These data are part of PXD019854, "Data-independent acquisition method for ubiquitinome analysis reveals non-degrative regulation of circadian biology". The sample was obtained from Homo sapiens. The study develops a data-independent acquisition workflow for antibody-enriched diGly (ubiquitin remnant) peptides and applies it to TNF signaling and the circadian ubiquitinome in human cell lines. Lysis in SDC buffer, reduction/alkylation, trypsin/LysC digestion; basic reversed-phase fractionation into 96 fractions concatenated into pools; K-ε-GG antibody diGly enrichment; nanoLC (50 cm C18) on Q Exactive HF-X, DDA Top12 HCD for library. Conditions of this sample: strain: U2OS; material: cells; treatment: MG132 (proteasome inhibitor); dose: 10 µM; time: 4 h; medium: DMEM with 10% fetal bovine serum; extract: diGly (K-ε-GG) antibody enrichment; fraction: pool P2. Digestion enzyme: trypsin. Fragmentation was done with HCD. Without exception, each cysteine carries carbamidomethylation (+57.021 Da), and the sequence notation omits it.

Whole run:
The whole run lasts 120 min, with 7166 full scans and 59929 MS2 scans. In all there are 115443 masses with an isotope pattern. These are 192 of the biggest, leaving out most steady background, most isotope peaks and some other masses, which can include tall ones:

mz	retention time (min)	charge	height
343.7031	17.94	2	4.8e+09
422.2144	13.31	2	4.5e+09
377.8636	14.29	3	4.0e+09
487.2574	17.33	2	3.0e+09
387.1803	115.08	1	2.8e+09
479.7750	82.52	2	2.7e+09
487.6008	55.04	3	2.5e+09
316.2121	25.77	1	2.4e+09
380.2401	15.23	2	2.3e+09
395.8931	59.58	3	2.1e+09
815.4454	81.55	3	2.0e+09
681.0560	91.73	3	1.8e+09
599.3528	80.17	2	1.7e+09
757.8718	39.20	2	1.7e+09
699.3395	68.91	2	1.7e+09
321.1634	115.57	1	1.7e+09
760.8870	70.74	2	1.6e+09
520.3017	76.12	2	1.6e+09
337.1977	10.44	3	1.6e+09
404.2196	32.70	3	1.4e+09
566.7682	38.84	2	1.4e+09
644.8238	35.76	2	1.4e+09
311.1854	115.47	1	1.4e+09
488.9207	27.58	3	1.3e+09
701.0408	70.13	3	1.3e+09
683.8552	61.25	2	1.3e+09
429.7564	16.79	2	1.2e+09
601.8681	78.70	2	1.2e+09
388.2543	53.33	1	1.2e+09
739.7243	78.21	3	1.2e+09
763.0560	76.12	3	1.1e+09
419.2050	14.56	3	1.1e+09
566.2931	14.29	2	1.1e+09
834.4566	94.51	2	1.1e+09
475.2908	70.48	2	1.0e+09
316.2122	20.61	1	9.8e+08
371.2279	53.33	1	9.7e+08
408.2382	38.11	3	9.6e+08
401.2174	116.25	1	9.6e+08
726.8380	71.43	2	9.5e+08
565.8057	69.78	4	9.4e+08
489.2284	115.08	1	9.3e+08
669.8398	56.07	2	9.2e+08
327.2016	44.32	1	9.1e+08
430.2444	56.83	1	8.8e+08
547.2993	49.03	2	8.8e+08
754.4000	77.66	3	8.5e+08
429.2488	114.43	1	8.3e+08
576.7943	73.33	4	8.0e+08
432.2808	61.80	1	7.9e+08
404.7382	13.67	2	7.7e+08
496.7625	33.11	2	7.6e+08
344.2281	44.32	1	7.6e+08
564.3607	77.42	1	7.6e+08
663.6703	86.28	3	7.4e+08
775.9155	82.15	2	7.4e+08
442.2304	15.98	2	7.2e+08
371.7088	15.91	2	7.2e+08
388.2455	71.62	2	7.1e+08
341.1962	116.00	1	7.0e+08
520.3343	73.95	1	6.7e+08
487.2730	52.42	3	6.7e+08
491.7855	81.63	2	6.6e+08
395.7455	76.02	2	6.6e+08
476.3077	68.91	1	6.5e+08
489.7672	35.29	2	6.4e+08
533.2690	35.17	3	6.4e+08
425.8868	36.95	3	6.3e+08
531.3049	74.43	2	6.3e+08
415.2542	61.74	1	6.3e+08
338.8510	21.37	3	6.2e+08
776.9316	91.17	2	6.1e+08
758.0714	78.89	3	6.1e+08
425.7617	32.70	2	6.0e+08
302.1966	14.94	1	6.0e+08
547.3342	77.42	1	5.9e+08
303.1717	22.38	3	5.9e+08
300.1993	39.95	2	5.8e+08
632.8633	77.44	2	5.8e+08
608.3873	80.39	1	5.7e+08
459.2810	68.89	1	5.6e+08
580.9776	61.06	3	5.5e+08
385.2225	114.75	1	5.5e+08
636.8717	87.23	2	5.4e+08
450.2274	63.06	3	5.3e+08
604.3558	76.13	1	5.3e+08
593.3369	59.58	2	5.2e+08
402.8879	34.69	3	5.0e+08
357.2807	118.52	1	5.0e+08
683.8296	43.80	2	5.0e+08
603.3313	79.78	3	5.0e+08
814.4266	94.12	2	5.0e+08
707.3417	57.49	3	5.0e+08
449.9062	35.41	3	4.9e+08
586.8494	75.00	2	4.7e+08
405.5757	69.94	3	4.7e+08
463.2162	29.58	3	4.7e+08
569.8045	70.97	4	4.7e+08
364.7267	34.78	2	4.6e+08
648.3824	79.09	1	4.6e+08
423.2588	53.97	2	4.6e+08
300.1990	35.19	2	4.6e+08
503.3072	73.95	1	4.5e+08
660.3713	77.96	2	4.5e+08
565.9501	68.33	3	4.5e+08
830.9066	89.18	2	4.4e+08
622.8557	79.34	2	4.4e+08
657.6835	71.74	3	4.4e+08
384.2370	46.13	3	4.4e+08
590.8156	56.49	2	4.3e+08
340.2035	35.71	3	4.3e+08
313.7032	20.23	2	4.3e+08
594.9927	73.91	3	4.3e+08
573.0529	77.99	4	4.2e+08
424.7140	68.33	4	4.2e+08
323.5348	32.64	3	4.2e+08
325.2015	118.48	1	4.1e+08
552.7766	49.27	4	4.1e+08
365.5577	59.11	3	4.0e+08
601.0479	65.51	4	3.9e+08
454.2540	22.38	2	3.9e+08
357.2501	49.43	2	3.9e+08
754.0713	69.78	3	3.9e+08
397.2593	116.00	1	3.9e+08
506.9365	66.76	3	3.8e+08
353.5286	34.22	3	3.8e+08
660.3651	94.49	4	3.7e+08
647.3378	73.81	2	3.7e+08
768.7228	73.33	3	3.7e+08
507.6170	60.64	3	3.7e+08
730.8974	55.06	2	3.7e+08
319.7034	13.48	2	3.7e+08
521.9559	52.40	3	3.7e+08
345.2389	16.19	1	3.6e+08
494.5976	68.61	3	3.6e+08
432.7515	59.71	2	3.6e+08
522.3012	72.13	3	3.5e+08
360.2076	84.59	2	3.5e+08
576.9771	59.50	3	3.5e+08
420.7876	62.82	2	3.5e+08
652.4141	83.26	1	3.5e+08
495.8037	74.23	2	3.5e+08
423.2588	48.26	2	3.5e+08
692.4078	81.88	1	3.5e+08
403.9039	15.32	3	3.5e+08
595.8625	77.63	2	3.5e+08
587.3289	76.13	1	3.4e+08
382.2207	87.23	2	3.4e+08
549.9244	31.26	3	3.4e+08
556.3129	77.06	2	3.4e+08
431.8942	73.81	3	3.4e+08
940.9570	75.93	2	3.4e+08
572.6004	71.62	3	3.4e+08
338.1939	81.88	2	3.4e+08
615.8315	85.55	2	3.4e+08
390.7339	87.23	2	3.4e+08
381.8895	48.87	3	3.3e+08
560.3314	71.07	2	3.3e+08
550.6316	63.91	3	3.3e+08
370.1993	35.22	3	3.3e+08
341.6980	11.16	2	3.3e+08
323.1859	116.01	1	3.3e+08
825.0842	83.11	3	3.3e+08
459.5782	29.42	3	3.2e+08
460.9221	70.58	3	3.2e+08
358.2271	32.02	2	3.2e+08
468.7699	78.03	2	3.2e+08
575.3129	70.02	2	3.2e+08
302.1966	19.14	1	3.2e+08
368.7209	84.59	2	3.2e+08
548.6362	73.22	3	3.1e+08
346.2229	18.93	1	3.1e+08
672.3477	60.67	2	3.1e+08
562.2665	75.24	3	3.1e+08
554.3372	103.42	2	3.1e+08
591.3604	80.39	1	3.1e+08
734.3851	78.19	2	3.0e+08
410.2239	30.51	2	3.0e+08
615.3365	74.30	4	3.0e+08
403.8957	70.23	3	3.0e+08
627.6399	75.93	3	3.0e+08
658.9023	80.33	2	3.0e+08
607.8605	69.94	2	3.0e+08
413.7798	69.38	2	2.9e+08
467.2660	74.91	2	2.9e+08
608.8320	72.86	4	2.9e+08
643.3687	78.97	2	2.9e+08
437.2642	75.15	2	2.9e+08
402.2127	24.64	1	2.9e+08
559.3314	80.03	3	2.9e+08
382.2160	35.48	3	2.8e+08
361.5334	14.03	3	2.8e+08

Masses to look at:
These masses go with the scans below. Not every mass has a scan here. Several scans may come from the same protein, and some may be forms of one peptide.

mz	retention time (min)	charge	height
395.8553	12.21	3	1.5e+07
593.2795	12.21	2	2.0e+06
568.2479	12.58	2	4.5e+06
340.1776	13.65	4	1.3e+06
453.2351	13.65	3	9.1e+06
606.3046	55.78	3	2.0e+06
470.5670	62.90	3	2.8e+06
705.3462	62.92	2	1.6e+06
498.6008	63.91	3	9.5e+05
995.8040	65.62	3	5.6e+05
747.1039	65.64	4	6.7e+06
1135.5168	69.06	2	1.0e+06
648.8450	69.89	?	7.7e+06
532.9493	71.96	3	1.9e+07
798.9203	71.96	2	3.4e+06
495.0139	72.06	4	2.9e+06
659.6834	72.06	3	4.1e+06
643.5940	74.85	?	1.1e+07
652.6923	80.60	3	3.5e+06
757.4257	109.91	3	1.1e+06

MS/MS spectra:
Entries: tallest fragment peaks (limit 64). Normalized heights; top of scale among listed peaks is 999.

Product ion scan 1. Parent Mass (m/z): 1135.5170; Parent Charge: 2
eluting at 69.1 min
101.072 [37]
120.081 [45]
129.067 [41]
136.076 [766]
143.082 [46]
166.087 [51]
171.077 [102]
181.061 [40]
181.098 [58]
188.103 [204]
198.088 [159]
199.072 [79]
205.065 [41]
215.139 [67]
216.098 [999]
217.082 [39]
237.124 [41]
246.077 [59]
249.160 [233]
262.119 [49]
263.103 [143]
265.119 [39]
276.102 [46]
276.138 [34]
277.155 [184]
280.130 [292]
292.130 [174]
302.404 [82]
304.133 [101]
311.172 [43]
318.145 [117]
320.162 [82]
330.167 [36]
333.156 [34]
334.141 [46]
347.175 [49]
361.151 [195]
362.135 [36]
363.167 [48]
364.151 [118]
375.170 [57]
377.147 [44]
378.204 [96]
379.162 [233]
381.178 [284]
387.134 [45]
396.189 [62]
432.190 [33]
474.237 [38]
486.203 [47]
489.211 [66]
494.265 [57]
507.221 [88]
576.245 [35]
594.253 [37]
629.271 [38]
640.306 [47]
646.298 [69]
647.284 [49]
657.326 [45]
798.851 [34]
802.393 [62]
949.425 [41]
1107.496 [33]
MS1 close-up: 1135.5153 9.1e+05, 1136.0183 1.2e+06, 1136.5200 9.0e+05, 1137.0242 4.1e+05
Peptide matches: unidentified

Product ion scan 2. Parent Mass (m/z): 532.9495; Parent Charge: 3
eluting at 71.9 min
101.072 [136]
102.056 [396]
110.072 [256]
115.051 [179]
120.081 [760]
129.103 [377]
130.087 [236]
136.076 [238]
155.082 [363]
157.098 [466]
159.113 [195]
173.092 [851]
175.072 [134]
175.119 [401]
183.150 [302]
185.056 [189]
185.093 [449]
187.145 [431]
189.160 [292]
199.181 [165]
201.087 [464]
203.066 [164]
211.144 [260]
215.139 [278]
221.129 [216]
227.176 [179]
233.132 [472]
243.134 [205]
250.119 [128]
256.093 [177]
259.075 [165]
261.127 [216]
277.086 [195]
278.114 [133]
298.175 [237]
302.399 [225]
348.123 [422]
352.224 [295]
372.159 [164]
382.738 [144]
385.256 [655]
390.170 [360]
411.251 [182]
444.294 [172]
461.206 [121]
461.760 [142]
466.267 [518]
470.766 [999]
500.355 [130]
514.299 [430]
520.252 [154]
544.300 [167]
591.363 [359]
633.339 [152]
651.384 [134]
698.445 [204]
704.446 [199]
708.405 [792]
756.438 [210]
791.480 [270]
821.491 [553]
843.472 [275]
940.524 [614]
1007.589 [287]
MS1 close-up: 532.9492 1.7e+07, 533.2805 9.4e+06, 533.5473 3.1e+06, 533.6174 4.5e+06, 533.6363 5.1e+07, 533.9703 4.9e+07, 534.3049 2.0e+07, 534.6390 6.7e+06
Peptide matches:
1. AEM[+15.9949]LESVIKNYKR [possible, 55%]
Annotation: 102.06 = imm. E | 136.08 = imm. Y | 173.09 = a2 | 175.12 = y1 | 201.09 = b2 | 348.12 = b3 | 372.16 = internal EM[+15.9949]L-H2O | 390.17 = internal EM[+15.9949]L | 411.25 = y6 2+ | 461.21 = b4 | 708.41 = y5 | 821.49 = y6 | 1007.59 = y8

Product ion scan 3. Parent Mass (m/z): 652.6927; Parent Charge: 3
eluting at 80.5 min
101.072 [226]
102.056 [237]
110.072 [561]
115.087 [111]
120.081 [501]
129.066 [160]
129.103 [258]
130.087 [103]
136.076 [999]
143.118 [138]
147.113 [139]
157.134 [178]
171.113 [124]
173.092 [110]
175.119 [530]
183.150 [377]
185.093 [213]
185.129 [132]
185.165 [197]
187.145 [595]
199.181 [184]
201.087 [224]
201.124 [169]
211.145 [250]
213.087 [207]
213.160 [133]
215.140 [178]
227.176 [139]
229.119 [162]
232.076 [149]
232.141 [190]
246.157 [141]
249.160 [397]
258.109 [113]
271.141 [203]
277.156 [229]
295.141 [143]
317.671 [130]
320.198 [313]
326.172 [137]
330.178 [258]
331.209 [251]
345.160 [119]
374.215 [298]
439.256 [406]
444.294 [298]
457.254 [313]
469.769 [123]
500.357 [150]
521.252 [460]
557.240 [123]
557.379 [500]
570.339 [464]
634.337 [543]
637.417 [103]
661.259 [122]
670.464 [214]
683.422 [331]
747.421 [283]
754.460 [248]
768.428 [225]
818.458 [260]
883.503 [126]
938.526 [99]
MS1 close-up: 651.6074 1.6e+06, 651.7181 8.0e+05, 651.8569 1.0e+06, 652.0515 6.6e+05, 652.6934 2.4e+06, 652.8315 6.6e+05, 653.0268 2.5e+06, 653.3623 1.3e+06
Peptide matches:
1. DPICAITASDK[+114.0429]ILIVGR [confident, 99%]
Annotation: 175.12 = y1 | 185.09 = a2 | 213.09 = b2 | 232.14 = y2 | 326.17 = b3 | 331.21 = y3 | 444.29 = y4 | 557.24 = b5 | 557.38 = y5 | 670.46 = y6

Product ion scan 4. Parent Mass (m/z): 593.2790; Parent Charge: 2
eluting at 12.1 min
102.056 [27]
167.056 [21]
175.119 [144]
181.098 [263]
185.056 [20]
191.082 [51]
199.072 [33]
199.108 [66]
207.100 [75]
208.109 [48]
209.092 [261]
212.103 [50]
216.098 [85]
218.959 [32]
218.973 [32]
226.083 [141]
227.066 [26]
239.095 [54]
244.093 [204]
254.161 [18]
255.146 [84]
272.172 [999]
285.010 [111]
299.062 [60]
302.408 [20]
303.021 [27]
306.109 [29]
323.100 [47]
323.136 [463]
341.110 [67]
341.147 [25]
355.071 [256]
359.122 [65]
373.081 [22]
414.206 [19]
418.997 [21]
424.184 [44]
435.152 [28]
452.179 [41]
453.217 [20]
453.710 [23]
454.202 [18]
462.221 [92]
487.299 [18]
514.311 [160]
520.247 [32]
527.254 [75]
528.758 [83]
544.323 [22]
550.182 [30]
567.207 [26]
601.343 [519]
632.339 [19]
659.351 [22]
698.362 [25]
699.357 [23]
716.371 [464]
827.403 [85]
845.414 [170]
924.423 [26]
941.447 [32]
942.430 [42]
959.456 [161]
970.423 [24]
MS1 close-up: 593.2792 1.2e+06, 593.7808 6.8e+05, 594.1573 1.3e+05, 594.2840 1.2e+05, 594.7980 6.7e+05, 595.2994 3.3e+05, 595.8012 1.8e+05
Peptide matches:
1. EPNEDSK[+114.0429]PR [confident, 99%]
Annotation: 102.06 = a1 | 175.12 = y1 | 199.11 = a2 | 209.09 = b2-H2O | 212.10 = internal PN | 216.10 = internal NE-CO | 226.08 = internal NE-H2O | 244.09 = internal NE | 254.16 = y2-H2O | 255.15 = y2-NH3 | 272.17 = y2 | 323.14 = b3-H2O | 341.11 = internal NED-H2O | 341.15 = b3 | 359.12 = internal NED | 414.21 = y6-H2O 2+ | 452.18 = b4-H2O | 514.31 = y3 | 520.25 = y8-NH3 2+ | 528.76 = y8 2+ | 567.21 = b5-H2O | 601.34 = y4 | 698.36 = y5-H2O | 716.37 = y5 | 827.40 = y6-H2O | 845.41 = y6 | 941.45 = y7-H2O | 942.43 = y7-NH3 | 959.46 = y7

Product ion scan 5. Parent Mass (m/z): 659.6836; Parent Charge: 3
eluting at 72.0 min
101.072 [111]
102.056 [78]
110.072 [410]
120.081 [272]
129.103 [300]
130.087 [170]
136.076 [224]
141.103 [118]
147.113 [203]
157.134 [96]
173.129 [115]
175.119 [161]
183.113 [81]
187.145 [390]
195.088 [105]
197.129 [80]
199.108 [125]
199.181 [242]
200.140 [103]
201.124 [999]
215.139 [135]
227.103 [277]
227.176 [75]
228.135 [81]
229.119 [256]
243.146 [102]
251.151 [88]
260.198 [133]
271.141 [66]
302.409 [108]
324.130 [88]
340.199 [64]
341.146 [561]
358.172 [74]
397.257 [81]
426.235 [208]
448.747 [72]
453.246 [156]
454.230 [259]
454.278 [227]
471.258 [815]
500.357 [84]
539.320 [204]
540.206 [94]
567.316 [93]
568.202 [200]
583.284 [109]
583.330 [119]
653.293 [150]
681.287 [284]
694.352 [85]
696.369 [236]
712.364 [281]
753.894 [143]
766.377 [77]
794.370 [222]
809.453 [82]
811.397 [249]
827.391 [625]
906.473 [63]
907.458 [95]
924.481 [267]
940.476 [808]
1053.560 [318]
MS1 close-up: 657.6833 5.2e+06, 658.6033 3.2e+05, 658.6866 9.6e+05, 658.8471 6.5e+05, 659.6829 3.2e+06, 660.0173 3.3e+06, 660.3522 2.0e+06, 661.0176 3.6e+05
Peptide matches:
1. DLK[+114.0429]PENILLDEEGHIK [confident, 99%]
Annotation: 102.06 = imm. E | 110.07 = imm. H | 129.10 = y1-H2O | 130.09 = y1-NH3 | 147.11 = y1 | 195.09 = internal GH | 199.11 = internal PE-CO | 199.18 = internal IL-CO | 200.14 = internal NI-CO | 201.12 = a2 | 227.10 = internal PE | 227.18 = internal IL | 228.14 = internal NI | 229.12 = b2 | 251.15 = internal HI | 260.20 = y2 | 324.13 = internal EGH | 340.20 = internal K[+114.0429]P | 341.15 = internal PEN | 397.26 = y3 | 453.25 = b3-H2O | 454.23 = b3-NH3 | 454.28 = y4 | 471.26 = b3 | 567.32 = b9-NH3 2+ | 583.28 = internal K[+114.0429]PEN | 694.35 = y6-H2O | 696.37 = y12-H2O 2+ | 712.36 = y6 | 753.89 = y13 2+ | 794.37 = b6-NH3 | 811.40 = b6 | 827.39 = y7 | 906.47 = b7-H2O | 907.46 = b7-NH3 | 924.48 = b7 | 940.48 = y8 | 1053.56 = y9

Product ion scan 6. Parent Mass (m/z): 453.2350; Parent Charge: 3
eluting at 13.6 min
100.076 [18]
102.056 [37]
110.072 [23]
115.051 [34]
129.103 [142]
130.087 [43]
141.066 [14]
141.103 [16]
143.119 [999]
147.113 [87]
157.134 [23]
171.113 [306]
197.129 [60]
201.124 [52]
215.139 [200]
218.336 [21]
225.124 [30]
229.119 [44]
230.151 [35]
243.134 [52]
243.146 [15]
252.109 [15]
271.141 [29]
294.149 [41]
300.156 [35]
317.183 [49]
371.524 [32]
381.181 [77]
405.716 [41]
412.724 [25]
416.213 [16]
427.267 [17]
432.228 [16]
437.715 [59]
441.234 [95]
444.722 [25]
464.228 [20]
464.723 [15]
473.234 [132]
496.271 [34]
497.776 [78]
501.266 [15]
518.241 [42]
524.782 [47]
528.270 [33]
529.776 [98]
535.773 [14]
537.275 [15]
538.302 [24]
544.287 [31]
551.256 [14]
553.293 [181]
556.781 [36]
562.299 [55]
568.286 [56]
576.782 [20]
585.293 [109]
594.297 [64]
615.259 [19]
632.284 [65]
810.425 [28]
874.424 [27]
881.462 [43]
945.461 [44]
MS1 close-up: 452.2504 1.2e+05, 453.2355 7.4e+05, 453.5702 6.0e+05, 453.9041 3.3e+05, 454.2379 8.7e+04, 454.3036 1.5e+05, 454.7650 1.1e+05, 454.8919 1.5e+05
Peptide matches:
1. AVELAK[+114.0429]NHSM[+15.9949]K [confident, 99%]
Annotation: 102.06 = imm. E | 110.07 = imm. H | 129.10 = y1-H2O | 130.09 = y1-NH3 | 143.12 = a2 | 147.11 = y1 | 171.11 = b2 | 201.12 = internal VE-CO | 215.14 = internal EL-CO | 225.12 = internal EL-H2O | 229.12 = internal VE | 230.15 = y2-CH4SO | 243.13 = internal EL | 252.11 = internal NH | 294.15 = y2 | 300.16 = b3 | 317.18 = y3-CH4SO | 381.18 = y3 | 405.72 = y6-CH4SO 2+ | 427.27 = internal LAK[+114.0429] | 437.72 = y6 2+ | 441.23 = y7-CH4SO 2+ | 464.23 = y7-H2O 2+ | 464.72 = y7-NH3 2+ | 473.23 = y7 2+ | 497.78 = y8-CH4SO 2+ | 518.24 = y4 | 529.78 = y8 2+ | 562.30 = y9-CH4SO 2+ | 568.29 = y5-CH4SO | 585.29 = y9-H2O 2+ | 594.30 = y9 2+ | 615.26 = y5-NH3 | 632.28 = y5 | 810.43 = y6-CH4SO | 874.42 = y6 | 881.46 = y7-CH4SO | 945.46 = y7

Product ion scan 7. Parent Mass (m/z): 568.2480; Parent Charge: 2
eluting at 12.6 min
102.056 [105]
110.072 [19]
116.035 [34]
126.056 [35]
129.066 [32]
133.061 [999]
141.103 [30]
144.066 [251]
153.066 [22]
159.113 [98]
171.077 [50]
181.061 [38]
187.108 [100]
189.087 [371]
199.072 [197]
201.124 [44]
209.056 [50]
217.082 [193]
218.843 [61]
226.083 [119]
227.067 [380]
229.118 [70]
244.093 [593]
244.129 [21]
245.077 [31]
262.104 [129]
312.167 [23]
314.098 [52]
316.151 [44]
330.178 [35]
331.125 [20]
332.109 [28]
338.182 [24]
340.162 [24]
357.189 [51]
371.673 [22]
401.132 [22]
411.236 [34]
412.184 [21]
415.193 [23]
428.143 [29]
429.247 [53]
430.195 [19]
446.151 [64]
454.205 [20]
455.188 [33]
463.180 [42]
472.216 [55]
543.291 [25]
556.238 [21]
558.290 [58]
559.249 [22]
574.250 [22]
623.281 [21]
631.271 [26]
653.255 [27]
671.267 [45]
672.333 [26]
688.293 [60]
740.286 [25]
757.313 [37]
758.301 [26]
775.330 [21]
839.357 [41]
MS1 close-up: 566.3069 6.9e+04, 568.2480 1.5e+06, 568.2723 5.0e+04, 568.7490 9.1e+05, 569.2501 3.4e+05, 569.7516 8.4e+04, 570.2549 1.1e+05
Peptide matches:
1. DTDNK[+114.0429]SVEN [confident, 99%]
Annotation: 102.06 = imm. E | 116.04 = y1-NH3 | 133.06 = y1 | 159.11 = internal SV-CO | 187.11 = internal SV | 189.09 = a2 | 199.07 = b2-H2O | 201.12 = internal VE-CO | 217.08 = b2 | 229.12 = internal VE | 244.09 = y2-H2O | 245.08 = y2-NH3 | 262.10 = y2 | 312.17 = internal K[+114.0429]S-H2O | 314.10 = b3-H2O | 316.15 = internal SVE | 330.18 = internal K[+114.0429]S | 331.13 = internal TDN | 332.11 = b3 | 357.19 = internal NK[+114.0429] | 411.24 = internal K[+114.0429]SV-H2O | 428.14 = b4-H2O | 429.25 = internal K[+114.0429]SV | 430.20 = y4-H2O | 446.15 = b4 | 472.22 = internal DNK[+114.0429] | 543.29 = internal NK[+114.0429]SV | 558.29 = internal K[+114.0429]SVE | 559.25 = precursor-H2O 2+ | 671.27 = b5-NH3 | 672.33 = y5-H2O | 688.29 = b5 | 757.31 = b6-H2O | 758.30 = b6-NH3 | 775.33 = b6

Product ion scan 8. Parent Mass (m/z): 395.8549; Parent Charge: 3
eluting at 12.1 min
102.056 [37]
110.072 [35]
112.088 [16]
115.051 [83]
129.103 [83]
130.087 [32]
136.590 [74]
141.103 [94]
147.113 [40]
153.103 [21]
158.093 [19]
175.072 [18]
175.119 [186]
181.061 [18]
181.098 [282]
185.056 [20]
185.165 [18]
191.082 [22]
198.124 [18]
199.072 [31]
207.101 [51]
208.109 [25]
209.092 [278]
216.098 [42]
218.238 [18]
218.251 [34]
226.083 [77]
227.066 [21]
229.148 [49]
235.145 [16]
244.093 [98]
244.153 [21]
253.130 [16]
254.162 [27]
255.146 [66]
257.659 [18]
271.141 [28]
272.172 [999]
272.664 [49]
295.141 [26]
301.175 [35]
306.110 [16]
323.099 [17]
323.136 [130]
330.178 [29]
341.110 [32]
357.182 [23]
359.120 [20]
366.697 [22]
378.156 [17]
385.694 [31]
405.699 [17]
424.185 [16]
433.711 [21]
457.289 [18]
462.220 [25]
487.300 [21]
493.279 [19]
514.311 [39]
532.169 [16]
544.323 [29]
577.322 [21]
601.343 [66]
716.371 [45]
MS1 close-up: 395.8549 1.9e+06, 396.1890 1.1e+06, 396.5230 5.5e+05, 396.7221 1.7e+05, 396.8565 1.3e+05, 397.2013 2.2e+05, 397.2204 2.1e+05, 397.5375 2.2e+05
Same neutral mass as scan 4, at another charge and at about the same time. The peaks in common include scan 4's y1, y2, y3, y4 and y5.
Peptide matches:
1. EPNEDSK[+114.0429]PR [confident, 98%]
Annotation: 102.06 = a1 | 112.09 = imm. R-NH3 | 136.59 = y2 2+ | 158.09 = y1-NH3 | 175.12 = y1 | 209.09 = b2-H2O | 216.10 = internal NE-CO | 226.08 = internal NE-H2O | 244.09 = internal NE | 254.16 = y2-H2O | 255.15 = y2-NH3 | 257.66 = y3 2+ | 272.17 = y2 | 301.18 = y4 2+ | 323.14 = b3-H2O | 330.18 = internal SK[+114.0429] | 341.11 = internal NED-H2O | 359.12 = internal NED | 514.31 = y3 | 601.34 = y4 | 716.37 = y5

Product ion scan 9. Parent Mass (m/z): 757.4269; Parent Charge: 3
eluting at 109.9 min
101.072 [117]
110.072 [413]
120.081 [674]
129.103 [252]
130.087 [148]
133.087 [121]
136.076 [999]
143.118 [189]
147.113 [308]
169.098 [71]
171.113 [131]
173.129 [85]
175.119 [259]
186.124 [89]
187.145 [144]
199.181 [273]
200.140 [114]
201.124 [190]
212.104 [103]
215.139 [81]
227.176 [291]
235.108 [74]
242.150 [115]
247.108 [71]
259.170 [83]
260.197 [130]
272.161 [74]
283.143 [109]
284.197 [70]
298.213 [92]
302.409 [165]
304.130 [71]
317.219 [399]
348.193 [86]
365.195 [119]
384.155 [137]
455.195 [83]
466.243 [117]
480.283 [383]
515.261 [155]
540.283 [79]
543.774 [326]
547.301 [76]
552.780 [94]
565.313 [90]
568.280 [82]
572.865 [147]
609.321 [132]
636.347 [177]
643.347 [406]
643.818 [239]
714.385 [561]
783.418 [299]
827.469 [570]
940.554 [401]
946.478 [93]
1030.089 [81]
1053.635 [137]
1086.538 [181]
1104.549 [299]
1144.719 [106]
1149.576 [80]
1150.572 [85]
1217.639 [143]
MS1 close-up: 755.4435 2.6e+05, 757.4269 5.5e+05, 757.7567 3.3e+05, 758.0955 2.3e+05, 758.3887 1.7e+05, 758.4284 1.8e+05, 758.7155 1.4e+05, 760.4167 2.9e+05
Peptide matches:
1. NLHTVAFYTGLLLLAYYGLK [confident, 99%]
Annotation: 110.07 = imm. H | 120.08 = imm. F | 129.10 = y1-H2O | 130.09 = y1-NH3 | 136.08 = imm. Y | 143.12 = internal VA-CO | 147.11 = y1 | 171.11 = internal VA | 173.13 = internal TV-CO | 199.18 = internal LL-CO | 200.14 = a2 | 201.12 = internal TV | 227.18 = internal LL | 235.11 = internal AY | 260.20 = y2 | 272.16 = internal TVA | 284.20 = internal GLL | 298.21 = internal LLA | 317.22 = y3 | 348.19 = internal LAY | 365.20 = b3 | 384.16 = internal YYG | 455.20 = internal AYYG | 466.24 = b4 | 480.28 = y4 | 515.26 = b9-H2O 2+ | 543.77 = b10-H2O 2+ | 547.30 = b5-H2O | 552.78 = b10 2+ | 565.31 = b5 | 609.32 = b11 2+ | 636.35 = b6 | 643.35 = y5 | 714.39 = y6 | 783.42 = b7 | 827.47 = y7 | 940.55 = y8 | 946.48 = b8 | 1053.64 = y9 | 1086.54 = b10-H2O | 1104.55 = b10 | 1217.64 = b11

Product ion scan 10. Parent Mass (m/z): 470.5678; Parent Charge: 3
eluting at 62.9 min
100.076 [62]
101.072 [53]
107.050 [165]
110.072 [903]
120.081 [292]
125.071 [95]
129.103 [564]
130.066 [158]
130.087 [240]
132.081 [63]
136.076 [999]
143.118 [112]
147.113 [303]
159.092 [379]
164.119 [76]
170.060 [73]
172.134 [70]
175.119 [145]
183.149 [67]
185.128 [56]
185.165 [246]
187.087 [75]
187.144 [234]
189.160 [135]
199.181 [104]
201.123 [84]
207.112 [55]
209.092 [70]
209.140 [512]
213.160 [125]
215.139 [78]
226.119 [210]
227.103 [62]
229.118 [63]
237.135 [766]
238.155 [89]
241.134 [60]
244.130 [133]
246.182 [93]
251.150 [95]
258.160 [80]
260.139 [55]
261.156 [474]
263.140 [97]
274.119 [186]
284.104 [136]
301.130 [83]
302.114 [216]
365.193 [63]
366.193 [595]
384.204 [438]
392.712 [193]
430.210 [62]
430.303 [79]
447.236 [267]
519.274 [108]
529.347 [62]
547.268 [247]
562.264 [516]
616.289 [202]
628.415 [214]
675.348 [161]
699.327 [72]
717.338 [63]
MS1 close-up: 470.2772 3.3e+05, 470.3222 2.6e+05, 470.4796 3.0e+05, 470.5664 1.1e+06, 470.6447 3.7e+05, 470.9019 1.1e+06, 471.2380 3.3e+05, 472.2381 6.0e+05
Peptide matches:
1. HVFYSTIDWNK [confident, 99%]
Annotation: 110.07 = imm. H | 120.08 = imm. F | 129.10 = y1-H2O | 130.09 = y1-NH3 | 136.08 = imm. Y | 147.11 = y1 | 159.09 = imm. W | 187.14 = internal TI-CO | 201.12 = internal ID-CO | 209.14 = a2 | 215.14 = internal TI | 229.12 = internal ID | 237.14 = b2 | 244.13 = y2-NH3 | 261.16 = y2 | 274.12 = internal DW-CO | 301.13 = internal WN | 302.11 = internal DW | 366.19 = b3-H2O | 384.20 = b3 | 430.21 = y3-NH3 | 447.24 = y3 | 519.27 = a4 | 547.27 = b4 | 562.26 = y4 | 616.29 = b5-H2O | 675.35 = y5 | 717.34 = b6-H2O

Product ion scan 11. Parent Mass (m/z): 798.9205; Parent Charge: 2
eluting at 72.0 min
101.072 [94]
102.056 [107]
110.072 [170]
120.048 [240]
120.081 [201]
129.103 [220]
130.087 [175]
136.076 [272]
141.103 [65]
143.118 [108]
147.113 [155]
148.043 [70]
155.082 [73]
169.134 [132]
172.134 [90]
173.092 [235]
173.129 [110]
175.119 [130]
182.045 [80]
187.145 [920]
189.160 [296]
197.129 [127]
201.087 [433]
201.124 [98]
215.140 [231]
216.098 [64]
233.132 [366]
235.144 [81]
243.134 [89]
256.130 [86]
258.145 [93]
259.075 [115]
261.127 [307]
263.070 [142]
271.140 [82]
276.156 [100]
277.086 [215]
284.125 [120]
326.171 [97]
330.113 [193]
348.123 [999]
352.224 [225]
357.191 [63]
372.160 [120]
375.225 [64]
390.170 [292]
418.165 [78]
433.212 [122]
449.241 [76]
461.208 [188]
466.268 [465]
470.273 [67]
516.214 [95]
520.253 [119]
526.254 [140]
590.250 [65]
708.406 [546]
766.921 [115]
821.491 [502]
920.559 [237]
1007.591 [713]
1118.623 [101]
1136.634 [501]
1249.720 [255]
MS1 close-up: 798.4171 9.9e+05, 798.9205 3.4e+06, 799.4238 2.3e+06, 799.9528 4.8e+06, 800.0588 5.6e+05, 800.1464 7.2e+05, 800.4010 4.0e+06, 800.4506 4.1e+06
Peptide matches:
1. AEM[+15.9949]LESVIKNYKR [probable, 90%]
Annotation: 102.06 = imm. E | 136.08 = imm. Y | 173.09 = a2 | 175.12 = y1 | 201.09 = b2 | 215.14 = internal LE-CO | 233.13 = internal M[+15.9949]L-CO | 243.13 = internal LE | 259.08 = internal EM[+15.9949]-H2O | 261.13 = internal M[+15.9949]L | 277.09 = internal EM[+15.9949] | 284.13 = b3-CH4SO | 330.11 = b3-H2O | 348.12 = b3 | 372.16 = internal EM[+15.9949]L-H2O | 390.17 = internal EM[+15.9949]L | 433.21 = a4 | 449.24 = y3-NH3 | 461.21 = b4 | 466.27 = y3 | 590.25 = b5 | 708.41 = y5 | 766.92 = precursor-CH4SO 2+ | 821.49 = y6 | 920.56 = y7 | 1007.59 = y8 | 1118.62 = y9-H2O | 1136.63 = y9 | 1249.72 = y10

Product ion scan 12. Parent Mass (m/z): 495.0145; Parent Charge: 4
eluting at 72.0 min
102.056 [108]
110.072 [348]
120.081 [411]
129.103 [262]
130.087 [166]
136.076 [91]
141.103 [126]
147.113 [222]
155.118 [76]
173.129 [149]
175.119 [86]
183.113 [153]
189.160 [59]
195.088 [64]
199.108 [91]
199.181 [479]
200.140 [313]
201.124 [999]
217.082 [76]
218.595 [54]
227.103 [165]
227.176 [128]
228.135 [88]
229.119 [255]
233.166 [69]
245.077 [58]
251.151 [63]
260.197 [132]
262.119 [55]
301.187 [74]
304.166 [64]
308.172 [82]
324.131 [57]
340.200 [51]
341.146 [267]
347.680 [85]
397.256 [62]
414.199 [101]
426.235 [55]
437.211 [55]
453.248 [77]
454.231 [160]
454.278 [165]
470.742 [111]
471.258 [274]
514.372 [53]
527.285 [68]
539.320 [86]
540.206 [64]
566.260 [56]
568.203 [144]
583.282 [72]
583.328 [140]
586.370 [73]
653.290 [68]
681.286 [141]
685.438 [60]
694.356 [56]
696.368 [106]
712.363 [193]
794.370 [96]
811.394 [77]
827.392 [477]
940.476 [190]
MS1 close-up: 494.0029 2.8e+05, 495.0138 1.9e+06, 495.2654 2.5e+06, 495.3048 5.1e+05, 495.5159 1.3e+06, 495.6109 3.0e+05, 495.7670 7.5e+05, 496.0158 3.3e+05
Same neutral mass as scan 5, at another charge and at about the same time. The peaks in common include that scan's b6, y1, y2, y3, y4, y6, y7 and y8.
Peptide matches:
1. DLK[+114.0429]PENILLDEEGHIK [confident, 99%]
Annotation: 102.06 = imm. E | 110.07 = imm. H | 129.10 = y1-H2O | 130.09 = y1-NH3 | 147.11 = y1 | 195.09 = internal GH | 199.11 = internal PE-CO | 199.18 = internal IL-CO | 200.14 = internal NI-CO | 201.12 = a2 | 217.08 = internal DE-CO | 227.10 = internal PE | 227.18 = internal IL | 228.14 = internal NI | 229.12 = b2 | 245.08 = internal DE | 251.15 = internal HI | 260.20 = y2 | 308.17 = internal GHI | 324.13 = internal EGH | 340.20 = internal K[+114.0429]P | 341.15 = internal PEN | 347.68 = y6-H2O 2+ | 397.26 = y3 | 414.20 = y7 2+ | 453.25 = b3-H2O | 454.23 = b3-NH3 | 454.28 = y4 | 470.74 = y8 2+ | 471.26 = b3 | 527.29 = y9 2+ | 583.28 = internal K[+114.0429]PEN | 694.36 = y6-H2O | 696.37 = y12-H2O 2+ | 712.36 = y6 | 794.37 = b6-NH3 | 811.39 = b6 | 827.39 = y7 | 940.48 = y8

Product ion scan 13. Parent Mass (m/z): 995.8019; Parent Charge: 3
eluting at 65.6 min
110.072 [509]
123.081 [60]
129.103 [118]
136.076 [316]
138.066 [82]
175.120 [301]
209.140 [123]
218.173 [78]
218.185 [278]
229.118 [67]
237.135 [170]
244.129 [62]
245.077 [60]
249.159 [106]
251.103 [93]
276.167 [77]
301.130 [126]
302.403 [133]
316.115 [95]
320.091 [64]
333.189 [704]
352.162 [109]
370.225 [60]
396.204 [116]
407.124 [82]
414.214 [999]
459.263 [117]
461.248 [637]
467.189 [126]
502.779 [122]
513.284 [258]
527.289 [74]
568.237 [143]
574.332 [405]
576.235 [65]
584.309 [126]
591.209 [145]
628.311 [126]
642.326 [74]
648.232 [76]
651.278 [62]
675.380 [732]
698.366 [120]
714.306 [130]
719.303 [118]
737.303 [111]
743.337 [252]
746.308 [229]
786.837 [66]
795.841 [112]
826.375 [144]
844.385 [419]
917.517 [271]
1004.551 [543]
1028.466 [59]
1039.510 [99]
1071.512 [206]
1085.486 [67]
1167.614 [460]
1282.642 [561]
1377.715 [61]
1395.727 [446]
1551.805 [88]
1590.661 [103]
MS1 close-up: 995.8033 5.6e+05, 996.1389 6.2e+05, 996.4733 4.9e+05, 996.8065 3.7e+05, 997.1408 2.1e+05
Peptide matches:
1. IYHVDDTPSGSM[+15.9949]DGVLDYSK[+114.0429]TIQGTR [confident, 99%]
Annotation: 110.07 = imm. H | 136.08 = imm. Y | 175.12 = y1 | 209.14 = internal HV-CO | 229.12 = internal LD | 237.14 = internal HV | 249.16 = a2 | 251.10 = internal YS | 276.17 = y2 | 301.13 = internal YH | 320.09 = internal M[+15.9949]DG | 333.19 = y3 | 352.16 = internal HVD | 396.20 = b3-H2O | 407.12 = internal GSM[+15.9949]D | 414.21 = b3 | 459.26 = y7 2+ | 461.25 = y4 | 467.19 = internal HVDD | 502.78 = y8 2+ | 513.28 = b4 | 574.33 = y5 | 584.31 = y9 2+ | 591.21 = internal PSGSM[+15.9949]D | 628.31 = b5 | 651.28 = b12-H2O 2+ | 675.38 = y6 | 698.37 = y11 2+ | 737.30 = b14-H2O 2+ | 743.34 = b6 | 746.31 = b14 2+ | 786.84 = b15-H2O 2+ | 795.84 = b15 2+ | 826.38 = b7-H2O | 844.39 = b7 | 917.52 = y7 | 1004.55 = y8 | 1028.47 = b9 | 1039.51 = y19-CH4SO 2+ | 1071.51 = y19 2+ | 1085.49 = b10 | 1167.61 = y9 | 1282.64 = y10 | 1377.72 = y11-H2O | 1395.73 = y11 | 1551.81 = y13

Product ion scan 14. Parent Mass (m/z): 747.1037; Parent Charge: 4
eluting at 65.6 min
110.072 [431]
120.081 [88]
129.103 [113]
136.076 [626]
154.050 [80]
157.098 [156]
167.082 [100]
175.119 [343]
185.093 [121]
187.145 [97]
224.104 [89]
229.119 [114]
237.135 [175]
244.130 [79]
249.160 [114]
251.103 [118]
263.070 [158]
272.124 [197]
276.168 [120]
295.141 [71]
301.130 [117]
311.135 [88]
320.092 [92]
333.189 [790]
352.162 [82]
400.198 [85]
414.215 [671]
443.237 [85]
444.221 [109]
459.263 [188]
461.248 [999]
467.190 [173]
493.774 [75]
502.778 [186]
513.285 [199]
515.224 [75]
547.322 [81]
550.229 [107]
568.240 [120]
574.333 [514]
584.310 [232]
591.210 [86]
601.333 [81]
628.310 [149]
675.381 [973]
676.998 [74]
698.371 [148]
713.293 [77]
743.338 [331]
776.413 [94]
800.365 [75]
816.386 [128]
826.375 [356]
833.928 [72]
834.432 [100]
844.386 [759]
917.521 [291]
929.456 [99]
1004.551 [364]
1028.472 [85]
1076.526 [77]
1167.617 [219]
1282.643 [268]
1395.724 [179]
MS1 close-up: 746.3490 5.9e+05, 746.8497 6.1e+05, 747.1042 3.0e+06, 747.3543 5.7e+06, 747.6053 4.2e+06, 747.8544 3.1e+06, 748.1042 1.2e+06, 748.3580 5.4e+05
The same neutral mass as scan 13, at another charge and at about the same time. The peaks in common include that scan's y7 2+, y8, y8 2+, y9, y9 2+, y10, y11 and y11 2+.
Peptide matches:
1. IYHVDDTPSGSM[+15.9949]DGVLDYSK[+114.0429]TIQGTR [confident, 99%]
Annotation: 110.07 = imm. H | 129.10 = internal GV-CO | 136.08 = imm. Y | 157.10 = internal GV | 167.08 = internal PS-H2O | 175.12 = y1 | 185.09 = internal PS | 229.12 = internal LD | 237.14 = internal HV | 249.16 = a2 | 251.10 = internal YS | 263.07 = internal M[+15.9949]D | 272.12 = internal DGV | 276.17 = y2 | 301.13 = internal YH | 320.09 = internal M[+15.9949]DG | 333.19 = y3 | 352.16 = internal HVD | 400.20 = internal YHV | 414.22 = b3 | 443.24 = y4-H2O | 444.22 = y4-NH3 | 459.26 = y7 2+ | 461.25 = y4 | 467.19 = internal HVDD | 493.77 = y8-H2O 2+ | 502.78 = y8 2+ | 513.29 = b4 | 515.22 = internal YHVD | 574.33 = y5 | 584.31 = y9 2+ | 591.21 = internal PSGSM[+15.9949]D | 628.31 = b5 | 675.38 = y6 | 698.37 = y11 2+ | 743.34 = b6 | 776.41 = y13 2+ | 816.39 = a7 | 826.38 = b7-H2O | 833.93 = y14 2+ | 834.43 = y14 2+ 13C | 844.39 = b7 | 917.52 = y7 | 1004.55 = y8 | 1028.47 = b9 | 1167.62 = y9 | 1282.64 = y10 | 1395.72 = y11

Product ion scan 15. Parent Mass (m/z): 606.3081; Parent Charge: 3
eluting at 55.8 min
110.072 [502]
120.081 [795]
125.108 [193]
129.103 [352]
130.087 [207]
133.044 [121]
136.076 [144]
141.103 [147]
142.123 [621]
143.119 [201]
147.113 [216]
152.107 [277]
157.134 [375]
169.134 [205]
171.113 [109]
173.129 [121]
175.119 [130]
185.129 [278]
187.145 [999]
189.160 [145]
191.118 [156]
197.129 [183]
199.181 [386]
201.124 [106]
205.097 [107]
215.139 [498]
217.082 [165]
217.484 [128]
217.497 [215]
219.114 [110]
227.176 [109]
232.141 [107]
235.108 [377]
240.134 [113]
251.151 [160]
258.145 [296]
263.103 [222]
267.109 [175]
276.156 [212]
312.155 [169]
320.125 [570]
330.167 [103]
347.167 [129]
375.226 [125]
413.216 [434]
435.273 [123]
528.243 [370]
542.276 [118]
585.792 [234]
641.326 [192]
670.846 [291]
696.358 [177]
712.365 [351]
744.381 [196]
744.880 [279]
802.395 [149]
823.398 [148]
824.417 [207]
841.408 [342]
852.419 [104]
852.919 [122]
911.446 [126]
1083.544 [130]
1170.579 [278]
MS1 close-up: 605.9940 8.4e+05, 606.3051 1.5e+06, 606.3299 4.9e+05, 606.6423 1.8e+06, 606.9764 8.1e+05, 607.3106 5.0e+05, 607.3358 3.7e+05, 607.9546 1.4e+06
Peptide matches:
1. LTDFGLSK[+114.0429]EAIDHEK [confident, 99%]
Annotation: 110.07 = imm. H | 120.08 = imm. F | 129.10 = y1-H2O | 130.09 = y1-NH3 | 143.12 = internal GL-CO | 147.11 = y1 | 157.13 = internal AI-CO | 171.11 = internal GL | 173.13 = internal LS-CO | 185.13 = internal AI | 187.15 = a2 | 197.13 = b2-H2O | 201.12 = internal LS | 205.10 = internal FG | 215.14 = b2 | 217.08 = internal TD | 235.11 = internal DF-CO | 258.15 = y2-H2O | 263.10 = internal DF | 267.11 = internal HE | 276.16 = y2 | 312.16 = b3-H2O | 320.13 = internal DFG | 330.17 = b3 | 413.22 = y3 | 528.24 = y4 | 542.28 = y8 2+ | 585.79 = y9 2+ | 641.33 = y5 | 670.85 = y11 2+ | 712.37 = y6 | 744.38 = y12 2+ | 744.88 = y12 2+ 13C | 823.40 = y7-H2O | 841.41 = y7 | 852.42 = y14 2+ | 852.92 = y14 2+ 13C | 1083.54 = y8 | 1170.58 = y9

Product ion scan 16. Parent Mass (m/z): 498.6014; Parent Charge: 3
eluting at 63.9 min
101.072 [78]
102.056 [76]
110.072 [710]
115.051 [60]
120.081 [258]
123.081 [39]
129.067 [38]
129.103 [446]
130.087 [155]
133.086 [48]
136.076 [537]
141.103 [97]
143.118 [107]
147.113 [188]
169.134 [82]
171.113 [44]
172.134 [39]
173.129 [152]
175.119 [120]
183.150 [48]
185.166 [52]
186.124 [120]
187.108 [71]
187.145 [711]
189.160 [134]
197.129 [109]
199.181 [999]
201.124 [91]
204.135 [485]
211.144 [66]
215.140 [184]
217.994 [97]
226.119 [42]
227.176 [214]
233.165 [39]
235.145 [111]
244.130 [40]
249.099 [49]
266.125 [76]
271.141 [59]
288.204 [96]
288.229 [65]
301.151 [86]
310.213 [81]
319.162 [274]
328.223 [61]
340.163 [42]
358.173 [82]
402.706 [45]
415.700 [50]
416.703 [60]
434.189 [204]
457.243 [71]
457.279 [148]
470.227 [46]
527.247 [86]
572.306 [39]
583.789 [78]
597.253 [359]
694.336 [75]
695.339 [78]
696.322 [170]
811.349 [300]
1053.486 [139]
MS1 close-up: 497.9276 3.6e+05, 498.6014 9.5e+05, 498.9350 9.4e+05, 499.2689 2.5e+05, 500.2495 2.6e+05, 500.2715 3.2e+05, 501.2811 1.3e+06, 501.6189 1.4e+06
Peptide matches:
1. IITLK[+114.0429]DVYDDGK [confident, 99%]
Annotation: 129.10 = y1-H2O | 130.09 = y1-NH3 | 136.08 = imm. Y | 147.11 = y1 | 186.12 = y2-H2O | 187.11 = y2-NH3 | 187.15 = internal IT-CO | 197.13 = internal IT-H2O | 199.18 = a2 | 204.14 = y2 | 215.14 = internal IT | 227.18 = b2 | 301.15 = y3-H2O | 310.21 = b3-H2O | 319.16 = y3 | 328.22 = b3 | 358.17 = internal K[+114.0429]D | 434.19 = y4 | 457.24 = internal K[+114.0429]DV | 457.28 = internal TLK[+114.0429] | 527.25 = y8 2+ | 572.31 = internal TLK[+114.0429]D | 583.79 = y9 2+ | 597.25 = y5 | 696.32 = y6 | 811.35 = y7 | 1053.49 = y8

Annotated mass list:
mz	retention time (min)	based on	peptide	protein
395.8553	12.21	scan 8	EPNEDSK[+114.0429]PR	ARVCF
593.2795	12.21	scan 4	EPNEDSK[+114.0429]PR	ARVCF
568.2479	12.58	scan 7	DTDNK[+114.0429]SVEN	ARVCF
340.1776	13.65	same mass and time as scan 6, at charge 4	AVELAK[+114.0429]NHSM[+15.9949]K	WDR35
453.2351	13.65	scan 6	AVELAK[+114.0429]NHSM[+15.9949]K	WDR35
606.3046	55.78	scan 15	LTDFGLSK[+114.0429]EAIDHEK	RPS6KA1
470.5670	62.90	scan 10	HVFYSTIDWNK	RPS6KA1
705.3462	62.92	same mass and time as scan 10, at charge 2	HVFYSTIDWNK	RPS6KA1
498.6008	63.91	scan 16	IITLK[+114.0429]DVYDDGK	RPS6KA1 (or a close relative)
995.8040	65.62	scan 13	IYHVDDTPSGSM[+15.9949]DGVLDYSK[+114.0429]TIQGTR	WDR35
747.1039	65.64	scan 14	IYHVDDTPSGSM[+15.9949]DGVLDYSK[+114.0429]TIQGTR	WDR35
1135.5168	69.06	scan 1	unknown	-
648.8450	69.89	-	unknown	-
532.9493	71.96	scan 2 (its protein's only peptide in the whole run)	AEM[+15.9949]LESVIKNYKR (uncertain)	MAGEA9, if the peptide is right (rests on one peptide)
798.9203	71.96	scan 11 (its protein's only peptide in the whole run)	AEM[+15.9949]LESVIKNYKR	MAGEA9 (rests on one peptide)
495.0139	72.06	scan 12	DLK[+114.0429]PENILLDEEGHIK	RPS6KA1 (or a close relative)
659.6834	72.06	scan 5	DLK[+114.0429]PENILLDEEGHIK	RPS6KA1 (or a close relative)
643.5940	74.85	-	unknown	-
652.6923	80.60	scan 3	DPICAITASDK[+114.0429]ILIVGR	WDR35
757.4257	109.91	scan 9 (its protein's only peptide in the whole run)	NLHTVAFYTGLLLLAYYGLK	TMTC2 (rests on one peptide)

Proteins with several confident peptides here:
- Scans 3, 6, 13 and 14: 3 peptides of WD repeat-containing protein 35 (WDR35, Q9P2L0). These scans cover residues 479-521 and 901-911 of its 1181 residues.
- Scans 4, 7 and 8: 2 peptides of Splicing regulator ARVCF (ARVCF, O00192). These scans cover residues 503-511 and 562-570 of its 962 residues.
- Scans 5, 10, 12, 15 and 16: 4 peptides of Ribosomal protein S6 kinase alpha-1 (RPS6KA1, Q15418). These scans cover residues 187-217, 318-328 and 472-483 of its 735 residues. 2 of the peptides could also come from a close relative.